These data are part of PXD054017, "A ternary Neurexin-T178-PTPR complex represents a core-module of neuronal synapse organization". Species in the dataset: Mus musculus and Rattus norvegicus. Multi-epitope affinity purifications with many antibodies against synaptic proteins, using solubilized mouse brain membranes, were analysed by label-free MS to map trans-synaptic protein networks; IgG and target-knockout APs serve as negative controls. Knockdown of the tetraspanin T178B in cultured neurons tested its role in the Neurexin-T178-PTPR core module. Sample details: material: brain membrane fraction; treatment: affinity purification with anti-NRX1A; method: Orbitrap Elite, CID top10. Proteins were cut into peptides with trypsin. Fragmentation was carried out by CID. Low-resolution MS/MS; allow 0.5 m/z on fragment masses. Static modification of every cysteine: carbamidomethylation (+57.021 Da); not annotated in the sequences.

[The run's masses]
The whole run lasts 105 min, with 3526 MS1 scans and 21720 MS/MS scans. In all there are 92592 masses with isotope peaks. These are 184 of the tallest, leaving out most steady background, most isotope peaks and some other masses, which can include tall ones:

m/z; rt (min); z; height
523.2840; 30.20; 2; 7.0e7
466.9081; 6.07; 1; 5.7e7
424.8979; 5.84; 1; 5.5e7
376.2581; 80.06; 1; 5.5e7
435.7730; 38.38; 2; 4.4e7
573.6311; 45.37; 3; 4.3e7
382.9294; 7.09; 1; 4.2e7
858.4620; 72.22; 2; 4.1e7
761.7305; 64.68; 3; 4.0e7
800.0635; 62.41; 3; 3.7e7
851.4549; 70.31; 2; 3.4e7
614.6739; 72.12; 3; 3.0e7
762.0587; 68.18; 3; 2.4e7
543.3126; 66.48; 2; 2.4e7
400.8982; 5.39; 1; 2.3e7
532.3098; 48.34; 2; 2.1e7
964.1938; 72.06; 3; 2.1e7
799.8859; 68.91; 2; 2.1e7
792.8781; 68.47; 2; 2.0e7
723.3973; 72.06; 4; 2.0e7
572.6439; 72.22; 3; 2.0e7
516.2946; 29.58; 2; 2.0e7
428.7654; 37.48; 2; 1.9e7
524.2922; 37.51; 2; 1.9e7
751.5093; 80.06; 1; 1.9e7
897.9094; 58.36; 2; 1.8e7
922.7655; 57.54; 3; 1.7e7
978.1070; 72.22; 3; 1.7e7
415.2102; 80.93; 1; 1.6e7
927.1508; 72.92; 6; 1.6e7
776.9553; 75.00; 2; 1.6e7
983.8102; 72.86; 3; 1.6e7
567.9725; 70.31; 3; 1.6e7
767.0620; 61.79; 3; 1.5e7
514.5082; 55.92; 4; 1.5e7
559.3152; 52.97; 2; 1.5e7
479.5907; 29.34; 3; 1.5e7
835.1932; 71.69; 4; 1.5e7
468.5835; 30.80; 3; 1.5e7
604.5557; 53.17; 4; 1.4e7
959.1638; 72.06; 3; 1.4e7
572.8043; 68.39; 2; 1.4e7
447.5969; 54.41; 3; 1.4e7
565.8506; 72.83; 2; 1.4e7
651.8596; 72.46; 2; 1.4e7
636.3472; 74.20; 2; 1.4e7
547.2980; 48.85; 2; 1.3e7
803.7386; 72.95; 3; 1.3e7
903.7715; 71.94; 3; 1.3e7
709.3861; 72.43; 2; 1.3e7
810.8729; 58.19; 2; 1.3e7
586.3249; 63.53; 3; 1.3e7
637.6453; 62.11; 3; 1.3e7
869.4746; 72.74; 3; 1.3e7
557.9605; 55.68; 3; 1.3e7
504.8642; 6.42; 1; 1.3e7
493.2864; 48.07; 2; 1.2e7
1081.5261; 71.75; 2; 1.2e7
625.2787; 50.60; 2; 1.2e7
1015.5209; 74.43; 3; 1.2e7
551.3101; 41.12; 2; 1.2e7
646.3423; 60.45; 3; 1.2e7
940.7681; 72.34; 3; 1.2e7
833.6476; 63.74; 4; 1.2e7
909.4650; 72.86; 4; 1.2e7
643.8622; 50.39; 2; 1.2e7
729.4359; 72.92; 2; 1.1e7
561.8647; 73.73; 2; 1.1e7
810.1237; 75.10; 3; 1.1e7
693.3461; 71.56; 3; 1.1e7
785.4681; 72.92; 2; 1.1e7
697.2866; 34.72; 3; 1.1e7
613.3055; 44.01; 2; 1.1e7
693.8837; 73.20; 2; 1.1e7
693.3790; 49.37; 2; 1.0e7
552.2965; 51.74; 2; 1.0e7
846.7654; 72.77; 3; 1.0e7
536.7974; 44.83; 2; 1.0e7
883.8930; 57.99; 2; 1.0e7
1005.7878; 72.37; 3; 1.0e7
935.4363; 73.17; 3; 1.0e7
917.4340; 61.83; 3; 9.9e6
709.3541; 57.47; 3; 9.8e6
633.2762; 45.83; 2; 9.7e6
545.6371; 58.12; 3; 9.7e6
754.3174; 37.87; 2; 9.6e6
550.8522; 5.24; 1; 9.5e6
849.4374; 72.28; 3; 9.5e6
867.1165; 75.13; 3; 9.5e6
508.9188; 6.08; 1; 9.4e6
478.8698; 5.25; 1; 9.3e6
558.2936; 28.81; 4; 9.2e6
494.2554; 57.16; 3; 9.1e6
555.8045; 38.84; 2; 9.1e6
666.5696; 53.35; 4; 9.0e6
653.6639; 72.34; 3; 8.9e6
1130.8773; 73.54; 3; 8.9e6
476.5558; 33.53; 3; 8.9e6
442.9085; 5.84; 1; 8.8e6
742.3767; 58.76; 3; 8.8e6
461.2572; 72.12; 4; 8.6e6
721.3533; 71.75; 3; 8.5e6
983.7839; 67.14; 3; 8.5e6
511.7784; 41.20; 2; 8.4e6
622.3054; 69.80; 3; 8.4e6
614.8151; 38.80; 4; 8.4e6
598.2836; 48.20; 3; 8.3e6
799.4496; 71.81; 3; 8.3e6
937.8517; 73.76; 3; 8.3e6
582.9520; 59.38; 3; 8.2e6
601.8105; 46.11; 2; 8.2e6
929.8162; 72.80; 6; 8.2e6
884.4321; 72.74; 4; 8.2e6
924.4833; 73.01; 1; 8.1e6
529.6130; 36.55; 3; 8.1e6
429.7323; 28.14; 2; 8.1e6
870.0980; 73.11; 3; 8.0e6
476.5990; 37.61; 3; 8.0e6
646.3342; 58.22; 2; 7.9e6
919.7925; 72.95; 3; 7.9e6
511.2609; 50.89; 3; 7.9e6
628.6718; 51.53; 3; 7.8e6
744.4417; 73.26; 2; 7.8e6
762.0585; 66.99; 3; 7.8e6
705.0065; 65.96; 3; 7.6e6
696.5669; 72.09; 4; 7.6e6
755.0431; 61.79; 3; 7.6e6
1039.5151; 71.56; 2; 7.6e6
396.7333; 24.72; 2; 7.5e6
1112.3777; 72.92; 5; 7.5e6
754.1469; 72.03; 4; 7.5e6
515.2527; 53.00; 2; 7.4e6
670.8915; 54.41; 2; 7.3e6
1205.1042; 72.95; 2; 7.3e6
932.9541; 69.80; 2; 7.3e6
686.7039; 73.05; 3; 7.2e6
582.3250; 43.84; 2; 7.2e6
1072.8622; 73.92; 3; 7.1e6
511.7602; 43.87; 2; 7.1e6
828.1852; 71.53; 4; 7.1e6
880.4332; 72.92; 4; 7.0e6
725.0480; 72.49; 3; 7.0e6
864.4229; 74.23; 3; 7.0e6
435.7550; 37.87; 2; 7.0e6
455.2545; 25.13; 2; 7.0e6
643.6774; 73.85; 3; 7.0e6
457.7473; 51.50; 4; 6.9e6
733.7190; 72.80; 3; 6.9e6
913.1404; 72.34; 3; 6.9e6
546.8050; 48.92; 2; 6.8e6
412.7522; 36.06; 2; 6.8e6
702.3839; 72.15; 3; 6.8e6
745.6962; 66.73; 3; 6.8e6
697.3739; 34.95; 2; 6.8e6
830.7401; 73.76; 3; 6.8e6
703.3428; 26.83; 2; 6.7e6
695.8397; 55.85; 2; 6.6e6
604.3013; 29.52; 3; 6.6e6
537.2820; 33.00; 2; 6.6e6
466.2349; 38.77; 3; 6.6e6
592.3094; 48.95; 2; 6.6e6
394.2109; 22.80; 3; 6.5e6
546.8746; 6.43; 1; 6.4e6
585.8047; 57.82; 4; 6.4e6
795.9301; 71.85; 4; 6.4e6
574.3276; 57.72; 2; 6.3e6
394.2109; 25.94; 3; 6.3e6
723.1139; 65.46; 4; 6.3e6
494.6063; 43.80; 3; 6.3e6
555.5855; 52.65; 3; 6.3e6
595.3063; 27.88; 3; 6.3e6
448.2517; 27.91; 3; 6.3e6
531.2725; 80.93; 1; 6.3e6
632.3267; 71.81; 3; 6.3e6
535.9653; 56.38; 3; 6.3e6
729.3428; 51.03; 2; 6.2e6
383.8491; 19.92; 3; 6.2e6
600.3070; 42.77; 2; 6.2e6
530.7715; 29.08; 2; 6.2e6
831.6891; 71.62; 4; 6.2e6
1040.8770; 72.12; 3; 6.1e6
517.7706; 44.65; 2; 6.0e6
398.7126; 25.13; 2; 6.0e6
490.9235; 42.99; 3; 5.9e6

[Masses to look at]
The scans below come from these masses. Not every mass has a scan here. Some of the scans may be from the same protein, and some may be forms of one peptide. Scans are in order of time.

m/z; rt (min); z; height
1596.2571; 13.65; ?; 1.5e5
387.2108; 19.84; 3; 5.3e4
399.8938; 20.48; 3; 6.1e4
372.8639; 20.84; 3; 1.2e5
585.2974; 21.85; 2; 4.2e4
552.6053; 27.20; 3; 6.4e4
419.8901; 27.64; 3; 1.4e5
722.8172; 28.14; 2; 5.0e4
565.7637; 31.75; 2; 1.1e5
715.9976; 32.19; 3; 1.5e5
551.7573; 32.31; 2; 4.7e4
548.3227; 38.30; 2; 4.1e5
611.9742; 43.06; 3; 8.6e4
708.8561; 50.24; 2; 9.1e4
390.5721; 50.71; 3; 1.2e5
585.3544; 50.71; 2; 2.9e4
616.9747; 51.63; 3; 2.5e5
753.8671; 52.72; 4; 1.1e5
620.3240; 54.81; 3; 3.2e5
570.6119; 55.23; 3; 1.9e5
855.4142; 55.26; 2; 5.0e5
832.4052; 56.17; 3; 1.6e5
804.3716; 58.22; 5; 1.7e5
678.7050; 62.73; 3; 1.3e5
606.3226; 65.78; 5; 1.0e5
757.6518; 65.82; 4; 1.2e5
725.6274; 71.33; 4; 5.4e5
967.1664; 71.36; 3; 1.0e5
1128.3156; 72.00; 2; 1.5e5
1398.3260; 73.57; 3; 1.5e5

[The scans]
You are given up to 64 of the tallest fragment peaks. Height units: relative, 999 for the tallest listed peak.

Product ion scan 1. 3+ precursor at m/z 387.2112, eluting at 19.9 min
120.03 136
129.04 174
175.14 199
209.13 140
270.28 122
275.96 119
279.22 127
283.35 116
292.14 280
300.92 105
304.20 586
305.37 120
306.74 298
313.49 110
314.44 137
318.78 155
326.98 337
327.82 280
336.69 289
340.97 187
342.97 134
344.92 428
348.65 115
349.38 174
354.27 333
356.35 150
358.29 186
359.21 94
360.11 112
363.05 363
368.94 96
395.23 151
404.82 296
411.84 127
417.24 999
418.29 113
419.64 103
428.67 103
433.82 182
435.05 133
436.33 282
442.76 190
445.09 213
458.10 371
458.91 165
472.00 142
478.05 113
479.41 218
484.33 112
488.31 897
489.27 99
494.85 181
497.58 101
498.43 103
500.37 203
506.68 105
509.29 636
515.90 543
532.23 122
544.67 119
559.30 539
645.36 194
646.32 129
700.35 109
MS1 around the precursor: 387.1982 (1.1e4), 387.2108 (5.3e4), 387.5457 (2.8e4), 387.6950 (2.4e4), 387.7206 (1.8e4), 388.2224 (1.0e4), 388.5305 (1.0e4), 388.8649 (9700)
Ion assignments: y3 at 417.24; y4 at 488.31; y2 at 304.20; y5 at 559.30; b6^2+ at 336.69; y1 at 175.14; y8^2+ at 442.76; b3-H2O at 395.23; y3 M+1 at 418.29; b8^2+ at 428.67; y4 M+1 at 489.27
Likeliest peptide: FKHTSAALER
Certainty: almost certain, 99%

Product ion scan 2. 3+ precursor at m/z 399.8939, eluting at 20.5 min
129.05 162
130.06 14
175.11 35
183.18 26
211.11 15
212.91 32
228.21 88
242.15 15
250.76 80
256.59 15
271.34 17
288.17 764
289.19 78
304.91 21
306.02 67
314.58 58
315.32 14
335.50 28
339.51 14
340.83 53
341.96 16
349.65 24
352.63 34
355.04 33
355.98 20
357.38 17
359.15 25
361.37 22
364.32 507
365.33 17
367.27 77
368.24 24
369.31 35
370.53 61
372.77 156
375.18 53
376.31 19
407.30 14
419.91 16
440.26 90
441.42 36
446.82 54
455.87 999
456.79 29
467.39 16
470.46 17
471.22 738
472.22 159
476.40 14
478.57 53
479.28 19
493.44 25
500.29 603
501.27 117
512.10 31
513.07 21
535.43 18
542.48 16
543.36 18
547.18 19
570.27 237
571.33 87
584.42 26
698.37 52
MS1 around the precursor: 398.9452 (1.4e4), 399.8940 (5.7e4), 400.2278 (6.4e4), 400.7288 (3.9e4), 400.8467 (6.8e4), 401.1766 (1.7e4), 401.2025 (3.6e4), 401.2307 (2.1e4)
Ion assignments: b8^2+ at 455.87; y2 at 288.17; b4 at 471.22; y4 at 500.29; y6^2+ at 364.32; b5 at 570.27; b4 M+1 at 472.22; y4 M+1 at 501.27; b2 at 228.21; b5 M+1 at 571.33; y4^2+ at 250.76; y5^2+ at 314.58; b6 at 698.37; y1 at 175.11; b6^2+ at 349.65
Likeliest peptide: ARQDVKPDIR
Certainty: almost certain, 99%

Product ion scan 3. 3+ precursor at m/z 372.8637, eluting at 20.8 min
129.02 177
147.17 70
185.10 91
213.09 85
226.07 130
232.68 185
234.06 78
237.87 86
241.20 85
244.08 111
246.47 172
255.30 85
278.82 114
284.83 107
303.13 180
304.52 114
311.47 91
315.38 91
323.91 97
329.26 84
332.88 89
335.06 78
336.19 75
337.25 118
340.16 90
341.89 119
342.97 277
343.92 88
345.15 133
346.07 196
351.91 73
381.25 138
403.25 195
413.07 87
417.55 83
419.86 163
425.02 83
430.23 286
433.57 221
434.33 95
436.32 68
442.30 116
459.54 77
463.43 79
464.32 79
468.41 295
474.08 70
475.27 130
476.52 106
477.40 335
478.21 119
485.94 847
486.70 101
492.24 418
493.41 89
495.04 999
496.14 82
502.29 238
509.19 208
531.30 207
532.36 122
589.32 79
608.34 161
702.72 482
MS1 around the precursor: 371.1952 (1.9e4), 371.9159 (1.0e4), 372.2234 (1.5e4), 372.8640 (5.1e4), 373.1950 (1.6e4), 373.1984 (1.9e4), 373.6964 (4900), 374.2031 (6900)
Ion assignments: y8^2+ or y4 at 495.04; b8^2+ at 485.94; y7^2+ at 430.23; b4 at 509.19; y5 at 608.34; y3 at 381.25; b7^2+ at 442.30; b4^2+ at 255.30; y2 at 234.06; y1 at 147.17
Likeliest peptide: KENHLNFSK
Certainty: almost certain, 99%

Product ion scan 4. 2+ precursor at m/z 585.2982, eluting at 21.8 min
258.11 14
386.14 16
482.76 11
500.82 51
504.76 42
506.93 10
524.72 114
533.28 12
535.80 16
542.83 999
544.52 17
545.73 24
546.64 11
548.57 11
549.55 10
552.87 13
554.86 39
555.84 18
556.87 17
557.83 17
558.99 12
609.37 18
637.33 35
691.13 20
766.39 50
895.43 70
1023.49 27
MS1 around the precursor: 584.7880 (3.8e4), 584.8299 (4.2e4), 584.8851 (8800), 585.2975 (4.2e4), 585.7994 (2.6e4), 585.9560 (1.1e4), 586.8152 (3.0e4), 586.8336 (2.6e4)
Ion assignments: b7 at 895.43; b6 at 766.39; b5 at 637.33; b8 at 1023.49
Likeliest peptide: [Gln->pyro-Glu]-QRQQLEEQK
Certainty: almost certain, 99%

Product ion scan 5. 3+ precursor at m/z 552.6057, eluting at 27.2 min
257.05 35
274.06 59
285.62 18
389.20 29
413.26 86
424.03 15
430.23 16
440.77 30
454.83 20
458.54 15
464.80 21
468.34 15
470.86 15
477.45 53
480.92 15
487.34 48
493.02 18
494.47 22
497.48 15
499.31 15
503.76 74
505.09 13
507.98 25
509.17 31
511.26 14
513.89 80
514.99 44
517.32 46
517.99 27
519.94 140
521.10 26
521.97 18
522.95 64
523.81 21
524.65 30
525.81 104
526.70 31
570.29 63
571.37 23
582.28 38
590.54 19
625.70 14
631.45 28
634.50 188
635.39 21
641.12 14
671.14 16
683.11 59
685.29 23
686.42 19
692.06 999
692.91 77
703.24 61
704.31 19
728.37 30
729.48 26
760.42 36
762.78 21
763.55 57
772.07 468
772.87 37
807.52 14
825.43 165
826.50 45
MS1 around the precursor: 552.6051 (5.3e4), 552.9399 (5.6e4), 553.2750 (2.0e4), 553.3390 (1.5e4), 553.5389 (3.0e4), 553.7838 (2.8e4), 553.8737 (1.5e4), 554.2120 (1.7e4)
Ion assignments: y14^2+ at 692.06; y15^2+ at 772.07; y13^2+ at 634.50; y9 at 825.43; y9^2+ at 413.26; y6 at 570.29; b6 at 703.24; b2 at 274.06; y10^2+ at 477.45; y9 M+1 at 826.50; y8 at 728.37; b3 at 389.20; y6 M+1 at 571.37; b6-H2O at 685.29; b8^2+ at 464.80; b6 M+1 at 704.31
Likeliest peptide: LCDSQVKPSAPGPGDK
Certainty: almost certain, 99%

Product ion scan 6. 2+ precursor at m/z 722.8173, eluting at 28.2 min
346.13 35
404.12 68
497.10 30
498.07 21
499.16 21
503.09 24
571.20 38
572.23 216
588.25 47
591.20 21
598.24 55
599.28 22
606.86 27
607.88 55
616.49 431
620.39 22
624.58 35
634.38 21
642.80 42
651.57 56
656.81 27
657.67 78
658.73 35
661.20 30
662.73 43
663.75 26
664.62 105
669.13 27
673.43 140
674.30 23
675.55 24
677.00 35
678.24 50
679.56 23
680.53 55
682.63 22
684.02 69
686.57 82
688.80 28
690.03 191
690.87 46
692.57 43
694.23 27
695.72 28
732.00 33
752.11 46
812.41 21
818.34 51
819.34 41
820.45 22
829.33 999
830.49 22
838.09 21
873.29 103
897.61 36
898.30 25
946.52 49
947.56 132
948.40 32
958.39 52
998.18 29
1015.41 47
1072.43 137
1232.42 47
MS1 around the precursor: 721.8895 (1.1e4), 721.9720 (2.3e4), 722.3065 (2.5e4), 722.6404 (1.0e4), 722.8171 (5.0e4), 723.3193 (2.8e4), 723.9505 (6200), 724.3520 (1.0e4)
Ion assignments: y7 at 829.33; y11^2+ or b6 at 616.49; y5 at 572.23; y12^2+ at 673.43; y10 at 1072.43; b8 at 873.29; b6-H2O at 598.24; y8 at 958.39; y9 at 1015.41; a6 at 588.25; y11 at 1232.42; y3 at 346.13; y7 M+1 at 830.49; b6-H2O M+1 at 599.28
Likeliest peptide: VLCGGEPCPENGR
Certainty: almost certain, 99%

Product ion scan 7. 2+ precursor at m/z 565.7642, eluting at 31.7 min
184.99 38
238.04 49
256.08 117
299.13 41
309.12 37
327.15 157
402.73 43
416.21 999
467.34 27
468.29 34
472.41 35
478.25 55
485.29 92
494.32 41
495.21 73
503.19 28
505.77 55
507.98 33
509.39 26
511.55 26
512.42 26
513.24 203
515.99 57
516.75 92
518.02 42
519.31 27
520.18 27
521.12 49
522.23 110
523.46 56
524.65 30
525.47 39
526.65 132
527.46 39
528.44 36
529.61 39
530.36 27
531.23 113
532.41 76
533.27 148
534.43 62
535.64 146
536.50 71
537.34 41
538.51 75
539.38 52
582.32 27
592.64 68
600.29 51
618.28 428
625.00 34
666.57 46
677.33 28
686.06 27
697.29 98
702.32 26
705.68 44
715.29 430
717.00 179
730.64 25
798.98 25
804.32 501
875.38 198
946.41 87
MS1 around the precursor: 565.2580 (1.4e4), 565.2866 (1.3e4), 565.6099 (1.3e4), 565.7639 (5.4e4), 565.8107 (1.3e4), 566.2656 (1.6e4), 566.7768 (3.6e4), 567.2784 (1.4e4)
Ion assignments: y4 at 416.21; y7 at 804.32; b7 at 715.29; y6 at 618.28; b5 at 513.24; y8 at 875.38; b4 at 327.15; b3 at 256.08; y5 at 531.23; y10^2+ at 522.23; b7-H2O at 697.29; a5 at 485.29; y9 at 946.41; b5-H2O at 495.21; b3-H2O at 238.04; a4 at 299.13; b2 at 184.99; b4-H2O at 309.12; b6-H2O at 582.32
Likeliest peptide: SPAAWSDPGSR
Certainty: almost certain, 99%

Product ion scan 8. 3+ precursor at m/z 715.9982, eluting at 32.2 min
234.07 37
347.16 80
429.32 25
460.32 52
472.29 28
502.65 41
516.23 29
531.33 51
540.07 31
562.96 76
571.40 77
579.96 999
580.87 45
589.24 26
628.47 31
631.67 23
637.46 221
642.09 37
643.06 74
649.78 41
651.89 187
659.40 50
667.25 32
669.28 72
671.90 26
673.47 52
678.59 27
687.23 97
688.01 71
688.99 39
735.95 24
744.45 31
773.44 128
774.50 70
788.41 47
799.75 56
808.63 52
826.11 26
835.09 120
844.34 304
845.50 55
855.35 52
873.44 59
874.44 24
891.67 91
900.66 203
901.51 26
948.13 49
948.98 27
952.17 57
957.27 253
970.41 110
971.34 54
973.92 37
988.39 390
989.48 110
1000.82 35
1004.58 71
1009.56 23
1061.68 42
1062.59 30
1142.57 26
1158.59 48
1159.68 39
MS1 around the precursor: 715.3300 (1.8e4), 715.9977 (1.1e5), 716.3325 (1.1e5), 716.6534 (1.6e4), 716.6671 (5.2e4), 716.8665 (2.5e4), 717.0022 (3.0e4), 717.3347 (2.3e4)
Ion assignments: y11^2+ at 579.96; b9 at 988.39; y8 at 844.34; b18^2+ at 957.27; y12^2+ at 637.46; b17^2+ at 900.66; b12^2+ at 651.89; y7 at 773.44; b16-H2O^2+ at 835.09; b9 M+1 at 989.48; b9-H2O at 970.41; b6 or b13^2+ at 687.23; y3 at 347.16; b6-H2O at 669.28; y9 at 1004.58; y7 M+1 at 774.50; b8 at 873.44; y18^2+ at 952.17; y8 M+1 at 845.50; y4 at 460.32; b8-H2O at 855.35; y6 at 659.40; y11 at 1158.59; y11 M+1 at 1159.68; y2 at 234.07; b11 at 1142.57; b8 M+1 at 874.44
Likeliest peptide: ENSRAEGEDPGCANQALISK
Certainty: almost certain, 99%

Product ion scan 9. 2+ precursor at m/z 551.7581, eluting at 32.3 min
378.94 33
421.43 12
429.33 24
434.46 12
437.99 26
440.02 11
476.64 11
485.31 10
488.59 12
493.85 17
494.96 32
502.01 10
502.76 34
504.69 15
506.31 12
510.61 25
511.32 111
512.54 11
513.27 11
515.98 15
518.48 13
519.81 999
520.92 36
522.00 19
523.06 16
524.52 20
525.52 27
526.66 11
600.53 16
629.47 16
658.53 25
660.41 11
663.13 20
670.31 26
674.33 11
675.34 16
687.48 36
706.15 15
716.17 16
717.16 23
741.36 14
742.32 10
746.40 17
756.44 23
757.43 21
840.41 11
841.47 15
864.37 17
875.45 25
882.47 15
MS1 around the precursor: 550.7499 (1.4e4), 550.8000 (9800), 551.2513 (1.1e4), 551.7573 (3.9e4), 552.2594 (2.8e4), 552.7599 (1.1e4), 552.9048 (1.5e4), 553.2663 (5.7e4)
Ion assignments: b4 at 519.81; b4 M+1 at 520.92; y3 at 378.94; y6 at 670.31
Likeliest peptide: RM[Oxidation]ESGFGFR
Certainty: more likely than not, 70%

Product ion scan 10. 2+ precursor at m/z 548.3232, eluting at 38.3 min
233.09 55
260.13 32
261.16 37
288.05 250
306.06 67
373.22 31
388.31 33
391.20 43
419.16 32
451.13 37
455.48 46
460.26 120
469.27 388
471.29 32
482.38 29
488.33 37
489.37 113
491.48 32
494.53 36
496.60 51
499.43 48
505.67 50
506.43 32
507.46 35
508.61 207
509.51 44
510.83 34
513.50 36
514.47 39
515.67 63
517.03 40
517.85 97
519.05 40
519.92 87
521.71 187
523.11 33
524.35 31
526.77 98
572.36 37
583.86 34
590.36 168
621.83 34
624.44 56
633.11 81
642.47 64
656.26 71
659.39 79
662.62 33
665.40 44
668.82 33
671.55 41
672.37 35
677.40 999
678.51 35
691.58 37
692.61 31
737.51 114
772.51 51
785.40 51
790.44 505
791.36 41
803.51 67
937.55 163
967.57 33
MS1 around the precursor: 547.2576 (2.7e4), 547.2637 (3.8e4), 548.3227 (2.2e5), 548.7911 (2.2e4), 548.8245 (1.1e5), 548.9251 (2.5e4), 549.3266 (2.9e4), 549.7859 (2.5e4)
Ion assignments: y6 at 677.40; y7 at 790.44; y8^2+ at 469.27; b3-H2O at 288.05; y5 at 590.36; y8 at 937.55; y8-H2O^2+ at 460.26; y4 at 489.37; y9^2+ at 519.92; y6-H2O at 659.39; b3 at 306.06; b8-H2O at 803.51; y7-H2O at 772.51; a4 at 391.20; y7 M+1 at 791.36; b5-H2O at 488.33; y5-H2O at 572.36; y6 M+1 at 678.51; y3 at 388.31; b4 at 419.16; y4-H2O at 471.29
Likeliest peptide: GTFLSTTLKK
Certainty: almost certain, 99%

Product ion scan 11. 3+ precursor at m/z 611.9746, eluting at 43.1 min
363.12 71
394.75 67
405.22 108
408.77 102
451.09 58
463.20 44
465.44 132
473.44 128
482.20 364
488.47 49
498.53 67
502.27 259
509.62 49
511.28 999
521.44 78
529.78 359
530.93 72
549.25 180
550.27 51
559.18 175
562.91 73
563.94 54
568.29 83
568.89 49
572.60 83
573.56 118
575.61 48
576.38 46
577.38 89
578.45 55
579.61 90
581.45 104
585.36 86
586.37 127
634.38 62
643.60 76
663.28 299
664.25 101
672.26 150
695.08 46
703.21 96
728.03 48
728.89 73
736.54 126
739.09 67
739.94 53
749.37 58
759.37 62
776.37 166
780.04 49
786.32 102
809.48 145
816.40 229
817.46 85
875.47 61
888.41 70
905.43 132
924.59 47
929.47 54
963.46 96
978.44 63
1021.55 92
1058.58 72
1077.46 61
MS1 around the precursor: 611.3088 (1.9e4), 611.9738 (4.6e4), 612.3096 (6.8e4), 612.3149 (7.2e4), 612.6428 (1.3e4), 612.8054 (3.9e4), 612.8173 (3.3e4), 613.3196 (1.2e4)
Ion assignments: b9^2+ at 529.78; y6 at 663.28; b7 at 816.40; y5 at 549.25; y7 at 776.37; b12^2+ at 672.26; b8^2+ at 465.44; y8 at 905.43; b10^2+ at 586.37; b13^2+ at 736.54; b7^2+ at 408.77; y6 M+1 at 664.25; b6 at 703.21; b10-H2O^2+ at 577.38; b7 M+1 at 817.46; b9 at 1058.58; y3 at 363.12; y8-NH3 at 888.41; y7-NH3 at 759.37; b8 at 929.47; y5 M+1 at 550.27; b14^2+ at 780.04
Likeliest peptide: M[Oxidation]RVGDQIIEINGESTR
Certainty: almost certain, 99%

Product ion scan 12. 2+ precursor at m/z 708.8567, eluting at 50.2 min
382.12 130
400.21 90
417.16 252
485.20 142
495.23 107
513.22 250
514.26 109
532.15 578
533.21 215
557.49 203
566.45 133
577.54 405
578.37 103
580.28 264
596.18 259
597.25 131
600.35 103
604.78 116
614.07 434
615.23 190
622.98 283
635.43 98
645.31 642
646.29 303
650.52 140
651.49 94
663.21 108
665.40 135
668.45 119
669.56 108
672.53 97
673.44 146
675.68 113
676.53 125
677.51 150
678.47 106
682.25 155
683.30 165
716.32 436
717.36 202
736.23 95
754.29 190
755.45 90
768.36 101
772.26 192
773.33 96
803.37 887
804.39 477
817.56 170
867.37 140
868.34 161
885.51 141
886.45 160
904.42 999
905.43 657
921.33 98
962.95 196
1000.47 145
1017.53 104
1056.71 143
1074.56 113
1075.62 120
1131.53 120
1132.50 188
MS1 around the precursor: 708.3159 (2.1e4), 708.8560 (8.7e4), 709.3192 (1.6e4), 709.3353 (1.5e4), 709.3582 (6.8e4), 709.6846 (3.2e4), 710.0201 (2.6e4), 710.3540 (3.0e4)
Ion assignments: y8 at 904.42; y7 at 803.37; y8 M+1 at 905.43; y5 at 645.31; y4 at 532.15; y7 M+1 at 804.39; y6 at 716.32; y5 M+1 at 646.29; y12^2+ at 622.98; b7-H2O at 596.18; y3 at 417.16; b6 at 513.22; y4 M+1 at 533.21; y6 M+1 at 717.36; b9 at 772.26; b9-H2O at 754.29; b8-H2O at 683.30; b11 at 1000.47; a6 at 485.20; b10 at 885.51; b10-H2O at 867.37; y11^2+ at 566.45; b7-H2O M+1 at 597.25; b5-H2O at 382.12; y11 at 1131.53; y10 at 1074.56; b6 M+1 at 514.26; b6-H2O at 495.23; y9 at 1017.53; b9 M+1 at 773.33; b5 at 400.21; b9-H2O M+1 at 755.45
Likeliest peptide: GDIGGLTSALDNQR
Certainty: almost certain, 99%

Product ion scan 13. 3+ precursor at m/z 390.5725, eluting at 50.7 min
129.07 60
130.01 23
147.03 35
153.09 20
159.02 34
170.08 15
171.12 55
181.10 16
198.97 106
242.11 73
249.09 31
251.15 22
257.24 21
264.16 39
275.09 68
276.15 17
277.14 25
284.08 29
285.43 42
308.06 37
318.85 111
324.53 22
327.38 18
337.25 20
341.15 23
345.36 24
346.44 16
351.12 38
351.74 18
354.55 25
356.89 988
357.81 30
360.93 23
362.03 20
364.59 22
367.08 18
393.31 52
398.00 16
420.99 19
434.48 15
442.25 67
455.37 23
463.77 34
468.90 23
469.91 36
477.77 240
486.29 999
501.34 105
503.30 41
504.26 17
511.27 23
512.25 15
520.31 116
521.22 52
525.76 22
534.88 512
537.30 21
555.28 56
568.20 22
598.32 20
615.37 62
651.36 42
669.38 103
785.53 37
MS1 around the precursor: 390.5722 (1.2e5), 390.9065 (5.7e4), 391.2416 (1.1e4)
Ion assignments: y8^2+ at 486.29; y9^3+ at 356.89; y9^2+ at 534.88; y8-NH3^2+ or y8-H2O^2+ at 477.77; b2 at 198.97; y4 at 501.34; b6 at 669.38; b4 at 442.25; y5 at 615.37; b5 at 555.28; a2 at 171.12; y7^2+ at 393.31; b6-H2O at 651.36; y7 at 785.53; y1 at 147.03; W immonium at 159.02; b5-H2O at 537.30
Likeliest peptide: TPWGINIIKK
Certainty: almost certain, 99%

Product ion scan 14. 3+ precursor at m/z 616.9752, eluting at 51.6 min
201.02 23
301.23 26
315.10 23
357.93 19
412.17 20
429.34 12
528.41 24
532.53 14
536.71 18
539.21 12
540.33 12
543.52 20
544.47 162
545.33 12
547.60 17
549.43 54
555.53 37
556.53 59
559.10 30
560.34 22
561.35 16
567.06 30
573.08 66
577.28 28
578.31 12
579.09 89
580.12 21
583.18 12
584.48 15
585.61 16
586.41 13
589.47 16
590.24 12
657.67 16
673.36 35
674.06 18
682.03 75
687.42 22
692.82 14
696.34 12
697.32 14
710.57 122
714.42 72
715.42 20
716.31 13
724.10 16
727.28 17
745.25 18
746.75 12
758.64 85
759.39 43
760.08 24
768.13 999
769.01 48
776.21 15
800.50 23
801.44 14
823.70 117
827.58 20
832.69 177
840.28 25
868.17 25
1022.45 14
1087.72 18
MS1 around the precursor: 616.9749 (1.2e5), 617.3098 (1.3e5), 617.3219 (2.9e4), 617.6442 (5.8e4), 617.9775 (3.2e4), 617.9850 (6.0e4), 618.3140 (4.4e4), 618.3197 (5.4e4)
Ion assignments: y14^2+ at 768.13; y15^2+ at 832.69; y10^2+ at 544.47; y13^2+ at 710.57; b16^2+ or y15-H2O^2+ at 823.70; y16^3+ at 579.09; y12^2+ at 682.03; y7 at 714.42; y15^3+ at 555.53; y3 at 301.23; y16^2+ at 868.17; y5 at 528.41; b4 at 315.10; y7 M+1 at 715.42
Likeliest peptide: GGAEN[Deamidated]GQFPYLGEVKPGK
Certainty: highly likely, 95%

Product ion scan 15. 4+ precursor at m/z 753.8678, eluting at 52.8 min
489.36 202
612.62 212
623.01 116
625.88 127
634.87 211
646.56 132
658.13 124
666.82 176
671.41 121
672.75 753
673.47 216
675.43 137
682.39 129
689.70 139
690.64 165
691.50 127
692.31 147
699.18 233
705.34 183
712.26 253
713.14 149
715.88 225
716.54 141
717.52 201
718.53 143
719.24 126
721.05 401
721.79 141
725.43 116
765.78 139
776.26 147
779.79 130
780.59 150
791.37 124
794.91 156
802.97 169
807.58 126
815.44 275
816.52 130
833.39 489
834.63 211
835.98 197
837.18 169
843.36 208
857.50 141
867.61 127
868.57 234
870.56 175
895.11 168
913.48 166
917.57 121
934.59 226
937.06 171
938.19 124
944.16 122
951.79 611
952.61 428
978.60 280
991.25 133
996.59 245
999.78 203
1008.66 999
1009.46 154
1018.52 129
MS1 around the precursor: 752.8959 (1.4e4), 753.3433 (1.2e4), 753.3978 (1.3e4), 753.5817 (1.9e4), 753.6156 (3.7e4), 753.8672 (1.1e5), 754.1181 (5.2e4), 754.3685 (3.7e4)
Ion assignments: b17^2+ at 1008.66; b17^3+ at 672.75; b16^2+ at 951.79; y8 at 833.39; y9 at 996.59; y4 at 489.36; b15^2+ at 895.11; b13^2+ at 780.59; y6 at 675.43
Likeliest peptide: DIQEHKFIEAGQYNDNLYGTSVQSVR isolated at M+1
Certainty: almost certain, 98%

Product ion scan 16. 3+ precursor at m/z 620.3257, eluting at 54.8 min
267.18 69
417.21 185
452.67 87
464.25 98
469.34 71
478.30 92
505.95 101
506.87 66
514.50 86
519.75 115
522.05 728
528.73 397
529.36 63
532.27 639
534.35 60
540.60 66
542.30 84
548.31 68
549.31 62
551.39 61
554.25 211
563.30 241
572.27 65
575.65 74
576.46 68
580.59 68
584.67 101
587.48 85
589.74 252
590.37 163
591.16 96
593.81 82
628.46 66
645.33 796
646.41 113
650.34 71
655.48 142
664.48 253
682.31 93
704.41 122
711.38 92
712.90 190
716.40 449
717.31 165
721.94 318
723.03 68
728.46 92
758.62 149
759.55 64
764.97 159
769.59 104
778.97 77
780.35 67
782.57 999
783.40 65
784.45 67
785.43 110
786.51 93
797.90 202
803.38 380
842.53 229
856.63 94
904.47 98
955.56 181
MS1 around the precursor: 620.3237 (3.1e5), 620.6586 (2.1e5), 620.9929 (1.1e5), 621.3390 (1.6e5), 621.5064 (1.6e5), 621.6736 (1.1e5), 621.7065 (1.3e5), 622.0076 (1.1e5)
Relative to scan 12, the neutral mass is about 442.26 Da heavier. Recurring here: that scan's y3, y4, y5, y6, y7 and y8. Moved by the same mass: scan 12's b5 to 842.53 (b10 here), b6 to 955.56 (b11 here).
Ion assignments: y5 at 645.33; y4 at 532.27; y6 at 716.40; b12^2+ at 528.73; y7 at 803.38; b16^2+ at 721.94; b15^2+ at 664.48; b13-H2O^2+ at 563.30; b10 at 842.53; b16-H2O^2+ at 712.90; y3 at 417.21; b11 at 955.56; y6 M+1 at 717.31; b15-H2O^2+ at 655.48; y5 M+1 at 646.41; b9 at 785.43; y8 at 904.47; b11^2+ at 478.30; b8-NH3 at 711.38; b8 at 728.46; b17^2+ at 778.97; b11-H2O^2+ at 469.34; b13^2+ at 572.27
Likeliest peptide: GGSLKGDIGGLTSALDNQR
Certainty: almost certain, 99%

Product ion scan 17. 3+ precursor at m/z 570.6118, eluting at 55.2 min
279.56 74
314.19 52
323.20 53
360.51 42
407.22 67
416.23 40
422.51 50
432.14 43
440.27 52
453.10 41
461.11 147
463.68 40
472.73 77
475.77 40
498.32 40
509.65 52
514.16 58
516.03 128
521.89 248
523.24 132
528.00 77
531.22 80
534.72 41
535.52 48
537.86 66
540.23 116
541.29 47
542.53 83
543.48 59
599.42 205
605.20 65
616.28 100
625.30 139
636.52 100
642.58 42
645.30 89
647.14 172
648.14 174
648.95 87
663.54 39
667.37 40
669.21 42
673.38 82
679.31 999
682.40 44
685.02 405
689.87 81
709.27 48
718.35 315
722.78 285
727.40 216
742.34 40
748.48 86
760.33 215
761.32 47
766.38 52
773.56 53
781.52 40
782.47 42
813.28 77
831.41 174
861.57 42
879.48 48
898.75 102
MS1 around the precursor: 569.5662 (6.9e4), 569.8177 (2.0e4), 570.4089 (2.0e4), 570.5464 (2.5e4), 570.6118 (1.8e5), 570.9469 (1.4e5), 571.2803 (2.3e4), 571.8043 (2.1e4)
Ion assignments: y14-H2O^2+ at 718.35; y14^2+ at 727.40; y7 at 760.33; y8 at 831.41; b5 or y4 at 461.11; y12^2+ or b13^2+ at 625.30; y10^2+ at 523.24; y5-H2O at 540.23; b13-H2O^2+ or y12-H2O^2+ at 616.28; y6 at 645.30; y13-H2O^2+ at 689.87; y9^2+ at 472.73; b8 at 766.38; b4 at 314.19; b9 at 879.48; y7 M+1 at 761.32; y8^2+ at 416.23; y7-H2O at 742.34
Likeliest peptide: GAQGFGFTIADSPTGQR
Certainty: almost certain, 99%

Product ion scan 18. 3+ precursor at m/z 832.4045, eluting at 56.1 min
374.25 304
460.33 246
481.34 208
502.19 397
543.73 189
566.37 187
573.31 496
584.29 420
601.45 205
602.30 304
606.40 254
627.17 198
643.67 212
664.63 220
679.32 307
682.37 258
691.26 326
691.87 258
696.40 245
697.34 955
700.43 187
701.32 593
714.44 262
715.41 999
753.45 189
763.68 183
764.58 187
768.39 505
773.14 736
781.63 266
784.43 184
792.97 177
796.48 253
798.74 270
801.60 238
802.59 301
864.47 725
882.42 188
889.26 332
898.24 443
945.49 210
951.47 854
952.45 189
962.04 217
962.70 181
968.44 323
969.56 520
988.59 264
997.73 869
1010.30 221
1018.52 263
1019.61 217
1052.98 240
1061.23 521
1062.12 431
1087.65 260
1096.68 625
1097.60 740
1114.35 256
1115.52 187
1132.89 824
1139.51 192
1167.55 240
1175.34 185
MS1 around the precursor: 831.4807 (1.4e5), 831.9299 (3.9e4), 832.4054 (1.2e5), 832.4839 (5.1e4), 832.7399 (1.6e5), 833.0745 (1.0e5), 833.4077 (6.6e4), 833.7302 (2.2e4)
Ion assignments: b18^2+ at 997.73; y10 at 951.47; b22^2+ at 1132.89; b14^2+ at 773.14; y9 at 864.47; y8 at 701.32; y7 at 573.31; b16^2+ at 898.24; y6 at 502.19; b13^2+ at 691.26; y4 at 374.25; b18-H2O^2+ at 988.59; b13-H2O^2+ at 682.37; a6 at 696.40; y12-H2O at 1167.55; b17^2+ at 962.04; y10 M+1 at 952.45
Likeliest peptide: GQWRPVSVEDVGAYSYQAGAAAGR
Certainty: almost certain, 99%

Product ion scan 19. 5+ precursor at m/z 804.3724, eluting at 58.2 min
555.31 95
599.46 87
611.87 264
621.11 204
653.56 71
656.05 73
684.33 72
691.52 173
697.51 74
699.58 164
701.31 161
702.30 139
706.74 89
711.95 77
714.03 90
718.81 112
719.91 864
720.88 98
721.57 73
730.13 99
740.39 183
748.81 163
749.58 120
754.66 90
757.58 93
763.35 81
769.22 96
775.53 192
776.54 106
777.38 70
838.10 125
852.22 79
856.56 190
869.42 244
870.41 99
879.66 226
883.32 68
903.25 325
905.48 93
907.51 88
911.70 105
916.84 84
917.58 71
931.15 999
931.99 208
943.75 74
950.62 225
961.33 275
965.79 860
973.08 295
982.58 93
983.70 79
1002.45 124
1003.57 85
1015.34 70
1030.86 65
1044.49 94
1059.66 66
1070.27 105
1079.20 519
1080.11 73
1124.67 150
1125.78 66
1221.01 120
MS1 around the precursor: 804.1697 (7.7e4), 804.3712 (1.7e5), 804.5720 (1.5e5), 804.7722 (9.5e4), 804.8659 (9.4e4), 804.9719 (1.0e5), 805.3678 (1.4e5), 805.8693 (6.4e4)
Ion assignments: b16^2+ at 931.15; y19^3+ at 719.91; y19^2+ at 1079.20; b24^3+ at 903.25; y25^3+ at 973.08; y7 at 869.42; y17^2+ at 950.62; y15^2+ at 856.56; b7-H2O at 740.39; y12^2+ at 691.52; b15^2+ at 838.10; b9 at 1002.45; y7 M+1 at 870.41; y4 at 555.31; y8 at 982.58; y10^2+ at 599.46; b9 M+1 at 1003.57; y11^2+ at 656.05; y5 at 684.33; b18^2+ at 1059.66
Likeliest peptide: SASQDRLEDVTTHHPWPCSTSQDALSQLGQEGWHR isolated at M+1
Certainty: almost certain, 98%

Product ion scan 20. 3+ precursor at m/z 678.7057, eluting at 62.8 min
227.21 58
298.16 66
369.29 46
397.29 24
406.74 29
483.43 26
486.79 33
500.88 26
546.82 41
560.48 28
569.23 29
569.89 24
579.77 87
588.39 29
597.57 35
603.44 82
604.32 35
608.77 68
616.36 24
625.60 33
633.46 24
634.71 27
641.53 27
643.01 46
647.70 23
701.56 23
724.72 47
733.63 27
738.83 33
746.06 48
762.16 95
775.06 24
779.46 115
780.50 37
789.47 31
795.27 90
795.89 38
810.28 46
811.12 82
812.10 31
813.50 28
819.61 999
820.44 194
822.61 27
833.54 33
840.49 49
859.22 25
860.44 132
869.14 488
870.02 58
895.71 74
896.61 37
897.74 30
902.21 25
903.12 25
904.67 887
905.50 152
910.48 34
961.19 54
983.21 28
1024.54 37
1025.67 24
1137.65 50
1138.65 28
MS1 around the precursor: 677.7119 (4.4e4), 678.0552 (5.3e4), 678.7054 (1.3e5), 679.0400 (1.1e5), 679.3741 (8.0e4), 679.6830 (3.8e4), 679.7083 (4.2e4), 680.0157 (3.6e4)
Ion assignments: y15^2+ at 819.61; y17^2+ at 904.67; y16^2+ at 869.14; y16-NH3^2+ or y16-H2O^2+ at 860.44; y7 at 779.46; y14^2+ at 762.16; y16^3+ at 579.77; y17^3+ at 603.44; b3 at 298.16; b2 at 227.21; y18^2+ at 961.19; y10 at 1137.65; y7 M+1 at 780.50; y9 at 1024.54; y8 at 910.48; y10 M+1 at 1138.65; y13^2+ at 733.63; y9 M+1 at 1025.67; b4 at 397.29
Likeliest peptide: ILAVN[Deamidated]GQSIINMPHADIVK
Certainty: more likely than not, 75%
Other candidates: ILAVNGQ[Deamidated]SIINMPHADIVK - less likely, 10%; ILAVNGQSIIN[Deamidated]MPHADIVK - less likely, 5%
The doubt is over which residue is modified.

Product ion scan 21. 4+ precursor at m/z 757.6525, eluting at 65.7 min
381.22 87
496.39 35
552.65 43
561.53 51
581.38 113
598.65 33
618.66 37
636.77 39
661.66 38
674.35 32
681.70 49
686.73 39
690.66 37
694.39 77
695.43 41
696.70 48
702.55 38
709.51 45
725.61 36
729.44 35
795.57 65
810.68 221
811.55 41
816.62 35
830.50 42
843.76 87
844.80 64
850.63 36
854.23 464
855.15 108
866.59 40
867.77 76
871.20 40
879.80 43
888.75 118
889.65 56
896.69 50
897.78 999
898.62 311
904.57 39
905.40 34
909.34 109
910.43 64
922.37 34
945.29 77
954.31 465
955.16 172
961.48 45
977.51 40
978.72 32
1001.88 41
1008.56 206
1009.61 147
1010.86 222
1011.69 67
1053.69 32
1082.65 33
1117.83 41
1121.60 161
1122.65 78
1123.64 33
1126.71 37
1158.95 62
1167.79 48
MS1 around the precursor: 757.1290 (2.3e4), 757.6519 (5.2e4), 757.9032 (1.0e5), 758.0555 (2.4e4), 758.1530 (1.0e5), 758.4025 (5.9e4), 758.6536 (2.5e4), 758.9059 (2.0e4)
Ion assignments: y17^2+ at 897.78; y18^2+ at 954.31; y16^2+ at 854.23; y19^2+ at 1010.86; y15^2+ at 810.68; b9 at 1008.56; b10 at 1121.60; y17-H2O^2+ at 888.75; y5 at 581.38; b8 at 909.34; y3 at 381.22; y6 at 694.39; y7 at 795.57; b8 M+1 at 910.43; b16^2+ at 896.69; b22^2+ at 1167.79; y6 M+1 at 695.43; y8 at 866.59
Likeliest peptide: KENEGFGFVIISSLNRPESGATITVPHK
Certainty: almost certain, 99%

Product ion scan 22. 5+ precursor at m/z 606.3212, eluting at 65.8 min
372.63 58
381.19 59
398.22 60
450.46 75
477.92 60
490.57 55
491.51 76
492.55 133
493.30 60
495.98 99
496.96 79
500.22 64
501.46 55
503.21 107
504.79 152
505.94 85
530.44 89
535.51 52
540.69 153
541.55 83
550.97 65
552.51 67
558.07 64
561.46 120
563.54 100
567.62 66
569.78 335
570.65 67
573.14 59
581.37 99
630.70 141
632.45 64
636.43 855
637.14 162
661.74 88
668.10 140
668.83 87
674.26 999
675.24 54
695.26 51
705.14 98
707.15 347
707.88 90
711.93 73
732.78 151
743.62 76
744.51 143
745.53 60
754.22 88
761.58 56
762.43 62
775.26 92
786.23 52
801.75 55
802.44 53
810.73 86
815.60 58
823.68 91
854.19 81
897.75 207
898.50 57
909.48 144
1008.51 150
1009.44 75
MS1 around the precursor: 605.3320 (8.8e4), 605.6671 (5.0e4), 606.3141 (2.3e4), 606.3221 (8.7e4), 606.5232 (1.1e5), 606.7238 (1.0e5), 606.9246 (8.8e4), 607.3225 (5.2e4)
The same neutral mass as scan 21, at another charge and at about the same time. Recurring here: scan 21's b8, b9, y3, y5, y15^2+, y16^2+ and y17^2+.
Ion assignments: y19^3+ at 674.26; y18^3+ at 636.43; y20^3+ at 707.15; y16^3+ at 569.78; y17^2+ at 897.75; b9^2+ at 504.79; b9 at 1008.51; b8 at 909.48; b10^2+ at 561.46; y14^3+ at 503.21; y5 at 581.37; b13^2+ or b6 at 705.14; y22^3+ at 775.26; y14^2+ at 754.22; y15^2+ at 810.73; y16^2+ at 854.19; b7 at 762.43; y3 at 381.19; b14^2+ at 761.58
Likeliest peptide: KENEGFGFVIISSLNRPESGATITVPHK
Certainty: almost certain, 99%

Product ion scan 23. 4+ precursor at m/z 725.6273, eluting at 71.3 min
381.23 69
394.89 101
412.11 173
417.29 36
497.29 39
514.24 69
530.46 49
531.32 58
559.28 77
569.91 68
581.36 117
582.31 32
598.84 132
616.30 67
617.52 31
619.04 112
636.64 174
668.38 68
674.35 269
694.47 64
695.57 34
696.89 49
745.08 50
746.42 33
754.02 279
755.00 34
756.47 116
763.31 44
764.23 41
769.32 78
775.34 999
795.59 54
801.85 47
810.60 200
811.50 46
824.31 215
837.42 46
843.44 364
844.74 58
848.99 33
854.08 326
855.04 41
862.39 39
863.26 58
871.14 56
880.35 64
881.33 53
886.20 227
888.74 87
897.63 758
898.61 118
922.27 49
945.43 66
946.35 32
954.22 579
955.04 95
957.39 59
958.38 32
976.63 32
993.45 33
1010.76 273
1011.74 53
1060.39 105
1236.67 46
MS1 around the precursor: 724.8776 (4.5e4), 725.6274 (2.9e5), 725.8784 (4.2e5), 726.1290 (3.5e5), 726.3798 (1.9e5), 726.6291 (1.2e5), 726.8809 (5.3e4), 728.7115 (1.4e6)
Compared with scan 22, the neutral mass is about 128.09 Da lighter. Recurring here: scan 22's y5, y14^2+, y15^2+, y16^2+, y17^2+, y18^3+, y19^3+ and y22^3+. Moved by the same mass: scan 22's b9 to 880.35 (b8 here).
Ion assignments: y22^3+ at 775.34; y17^2+ at 897.63; y18^2+ at 954.22; y24^3+ at 843.44; y16^2+ at 854.08; y14^2+ at 754.02; y19^2+ or y10 at 1010.76; y19^3+ at 674.35; y25^3+ at 886.20; y15^2+ at 810.60; y18^3+ at 636.64; b4-H2O at 412.11; y17^3+ at 598.84; y5 at 581.36; y21^3+ at 756.47; y12^2+ at 619.04; y20^2+ at 1060.39; y17-H2O^2+ at 888.74; b5-H2O at 559.28; y3 at 381.23; b6-H2O at 616.30; y6 at 694.47; b8 at 880.35; y7 at 795.59; y13^2+ at 696.89; y12 at 1236.67; b7-H2O at 763.31; b8-H2O at 862.39; y6 M+1 at 695.57; b9 at 993.45; y5 M+1 at 582.31
Likeliest peptide: ENEGFGFVIISSLNRPESGATITVPHK
Certainty: almost certain, 99%

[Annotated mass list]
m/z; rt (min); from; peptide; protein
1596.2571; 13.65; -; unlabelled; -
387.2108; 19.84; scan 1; FKHTSAALER; Phactr1
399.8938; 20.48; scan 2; ARQDVKPDIR; Magi2
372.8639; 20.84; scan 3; KENHLNFSK; Itsn2
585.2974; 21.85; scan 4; [Gln->pyro-Glu]-QRQQLEEQK; Cacna1e
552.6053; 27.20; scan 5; LCDSQVKPSAPGPGDK; Usp54
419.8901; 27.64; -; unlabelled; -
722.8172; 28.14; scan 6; VLCGGEPCPENGR; Magi2
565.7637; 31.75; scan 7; SPAAWSDPGSR; Arhgap23
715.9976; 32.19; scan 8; ENSRAEGEDPGCANQALISK; Arhgap23
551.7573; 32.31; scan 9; RM[Oxidation]ESGFGFR (uncertain); Magi2, if the peptide is right
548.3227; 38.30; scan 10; GTFLSTTLKK; Magi2
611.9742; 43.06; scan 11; M[Oxidation]RVGDQIIEINGESTR; Magi2
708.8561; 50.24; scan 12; GDIGGLTSALDNQR; Cacna1e
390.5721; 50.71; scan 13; TPWGINIIKK; Arhgap23
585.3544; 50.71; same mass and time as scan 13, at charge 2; TPWGINIIKK; Arhgap23
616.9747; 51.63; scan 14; GGAEN[Deamidated]GQFPYLGEVKPGK; Magi2
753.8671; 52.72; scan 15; DIQEHKFIEAGQYNDNLYGTSVQSVR isolated at M+1; Dlg2
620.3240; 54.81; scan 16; GGSLKGDIGGLTSALDNQR; Cacna1e
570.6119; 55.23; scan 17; GAQGFGFTIADSPTGQR; Magi2
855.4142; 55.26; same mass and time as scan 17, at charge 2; GAQGFGFTIADSPTGQR; Magi2
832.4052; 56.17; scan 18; GQWRPVSVEDVGAYSYQAGAAAGR; Begain
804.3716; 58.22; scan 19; SASQDRLEDVTTHHPWPCSTSQDALSQLGQEGWHR isolated at M+1; Arhgap23
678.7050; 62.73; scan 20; ILAVN[Deamidated]GQSIINMPHADIVK (site uncertain); Magi2
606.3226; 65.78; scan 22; KENEGFGFVIISSLNRPESGATITVPHK; Magi2
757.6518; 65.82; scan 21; KENEGFGFVIISSLNRPESGATITVPHK; Magi2
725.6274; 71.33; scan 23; ENEGFGFVIISSLNRPESGATITVPHK; Magi2
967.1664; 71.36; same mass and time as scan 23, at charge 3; ENEGFGFVIISSLNRPESGATITVPHK; Magi2
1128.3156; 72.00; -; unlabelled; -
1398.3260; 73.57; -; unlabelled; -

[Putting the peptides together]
- Scans 2, 6, 10, 11, 14, 17, 20, 21, 22 and 23: 9 peptides of Membrane-associated guanylate kinase, WW and PDZ domain-containing protein 2 (Magi2, Q9WVQ1). These scans cover residues 34-51, 421-430, 610-626, 861-873, 925-952, 974-992, 1075-1084 and 1180-1195 of its 1275 residues. Scan 9 may belong here too.
- Scans 4, 12 and 16: 3 peptides of Voltage-dependent R-type calcium channel subunit alpha-1E (Cacna1e, Q61290). These scans cover residues 854-872 and 1889-1897 of its 2272 residues.
- Scans 7, 8, 13 and 19: 4 peptides of Rho GTPase-activating protein 23 (Arhgap23, Q69ZH9). These scans cover residues 221-231, 314-348, 801-820 and 881-890 of its 1483 residues.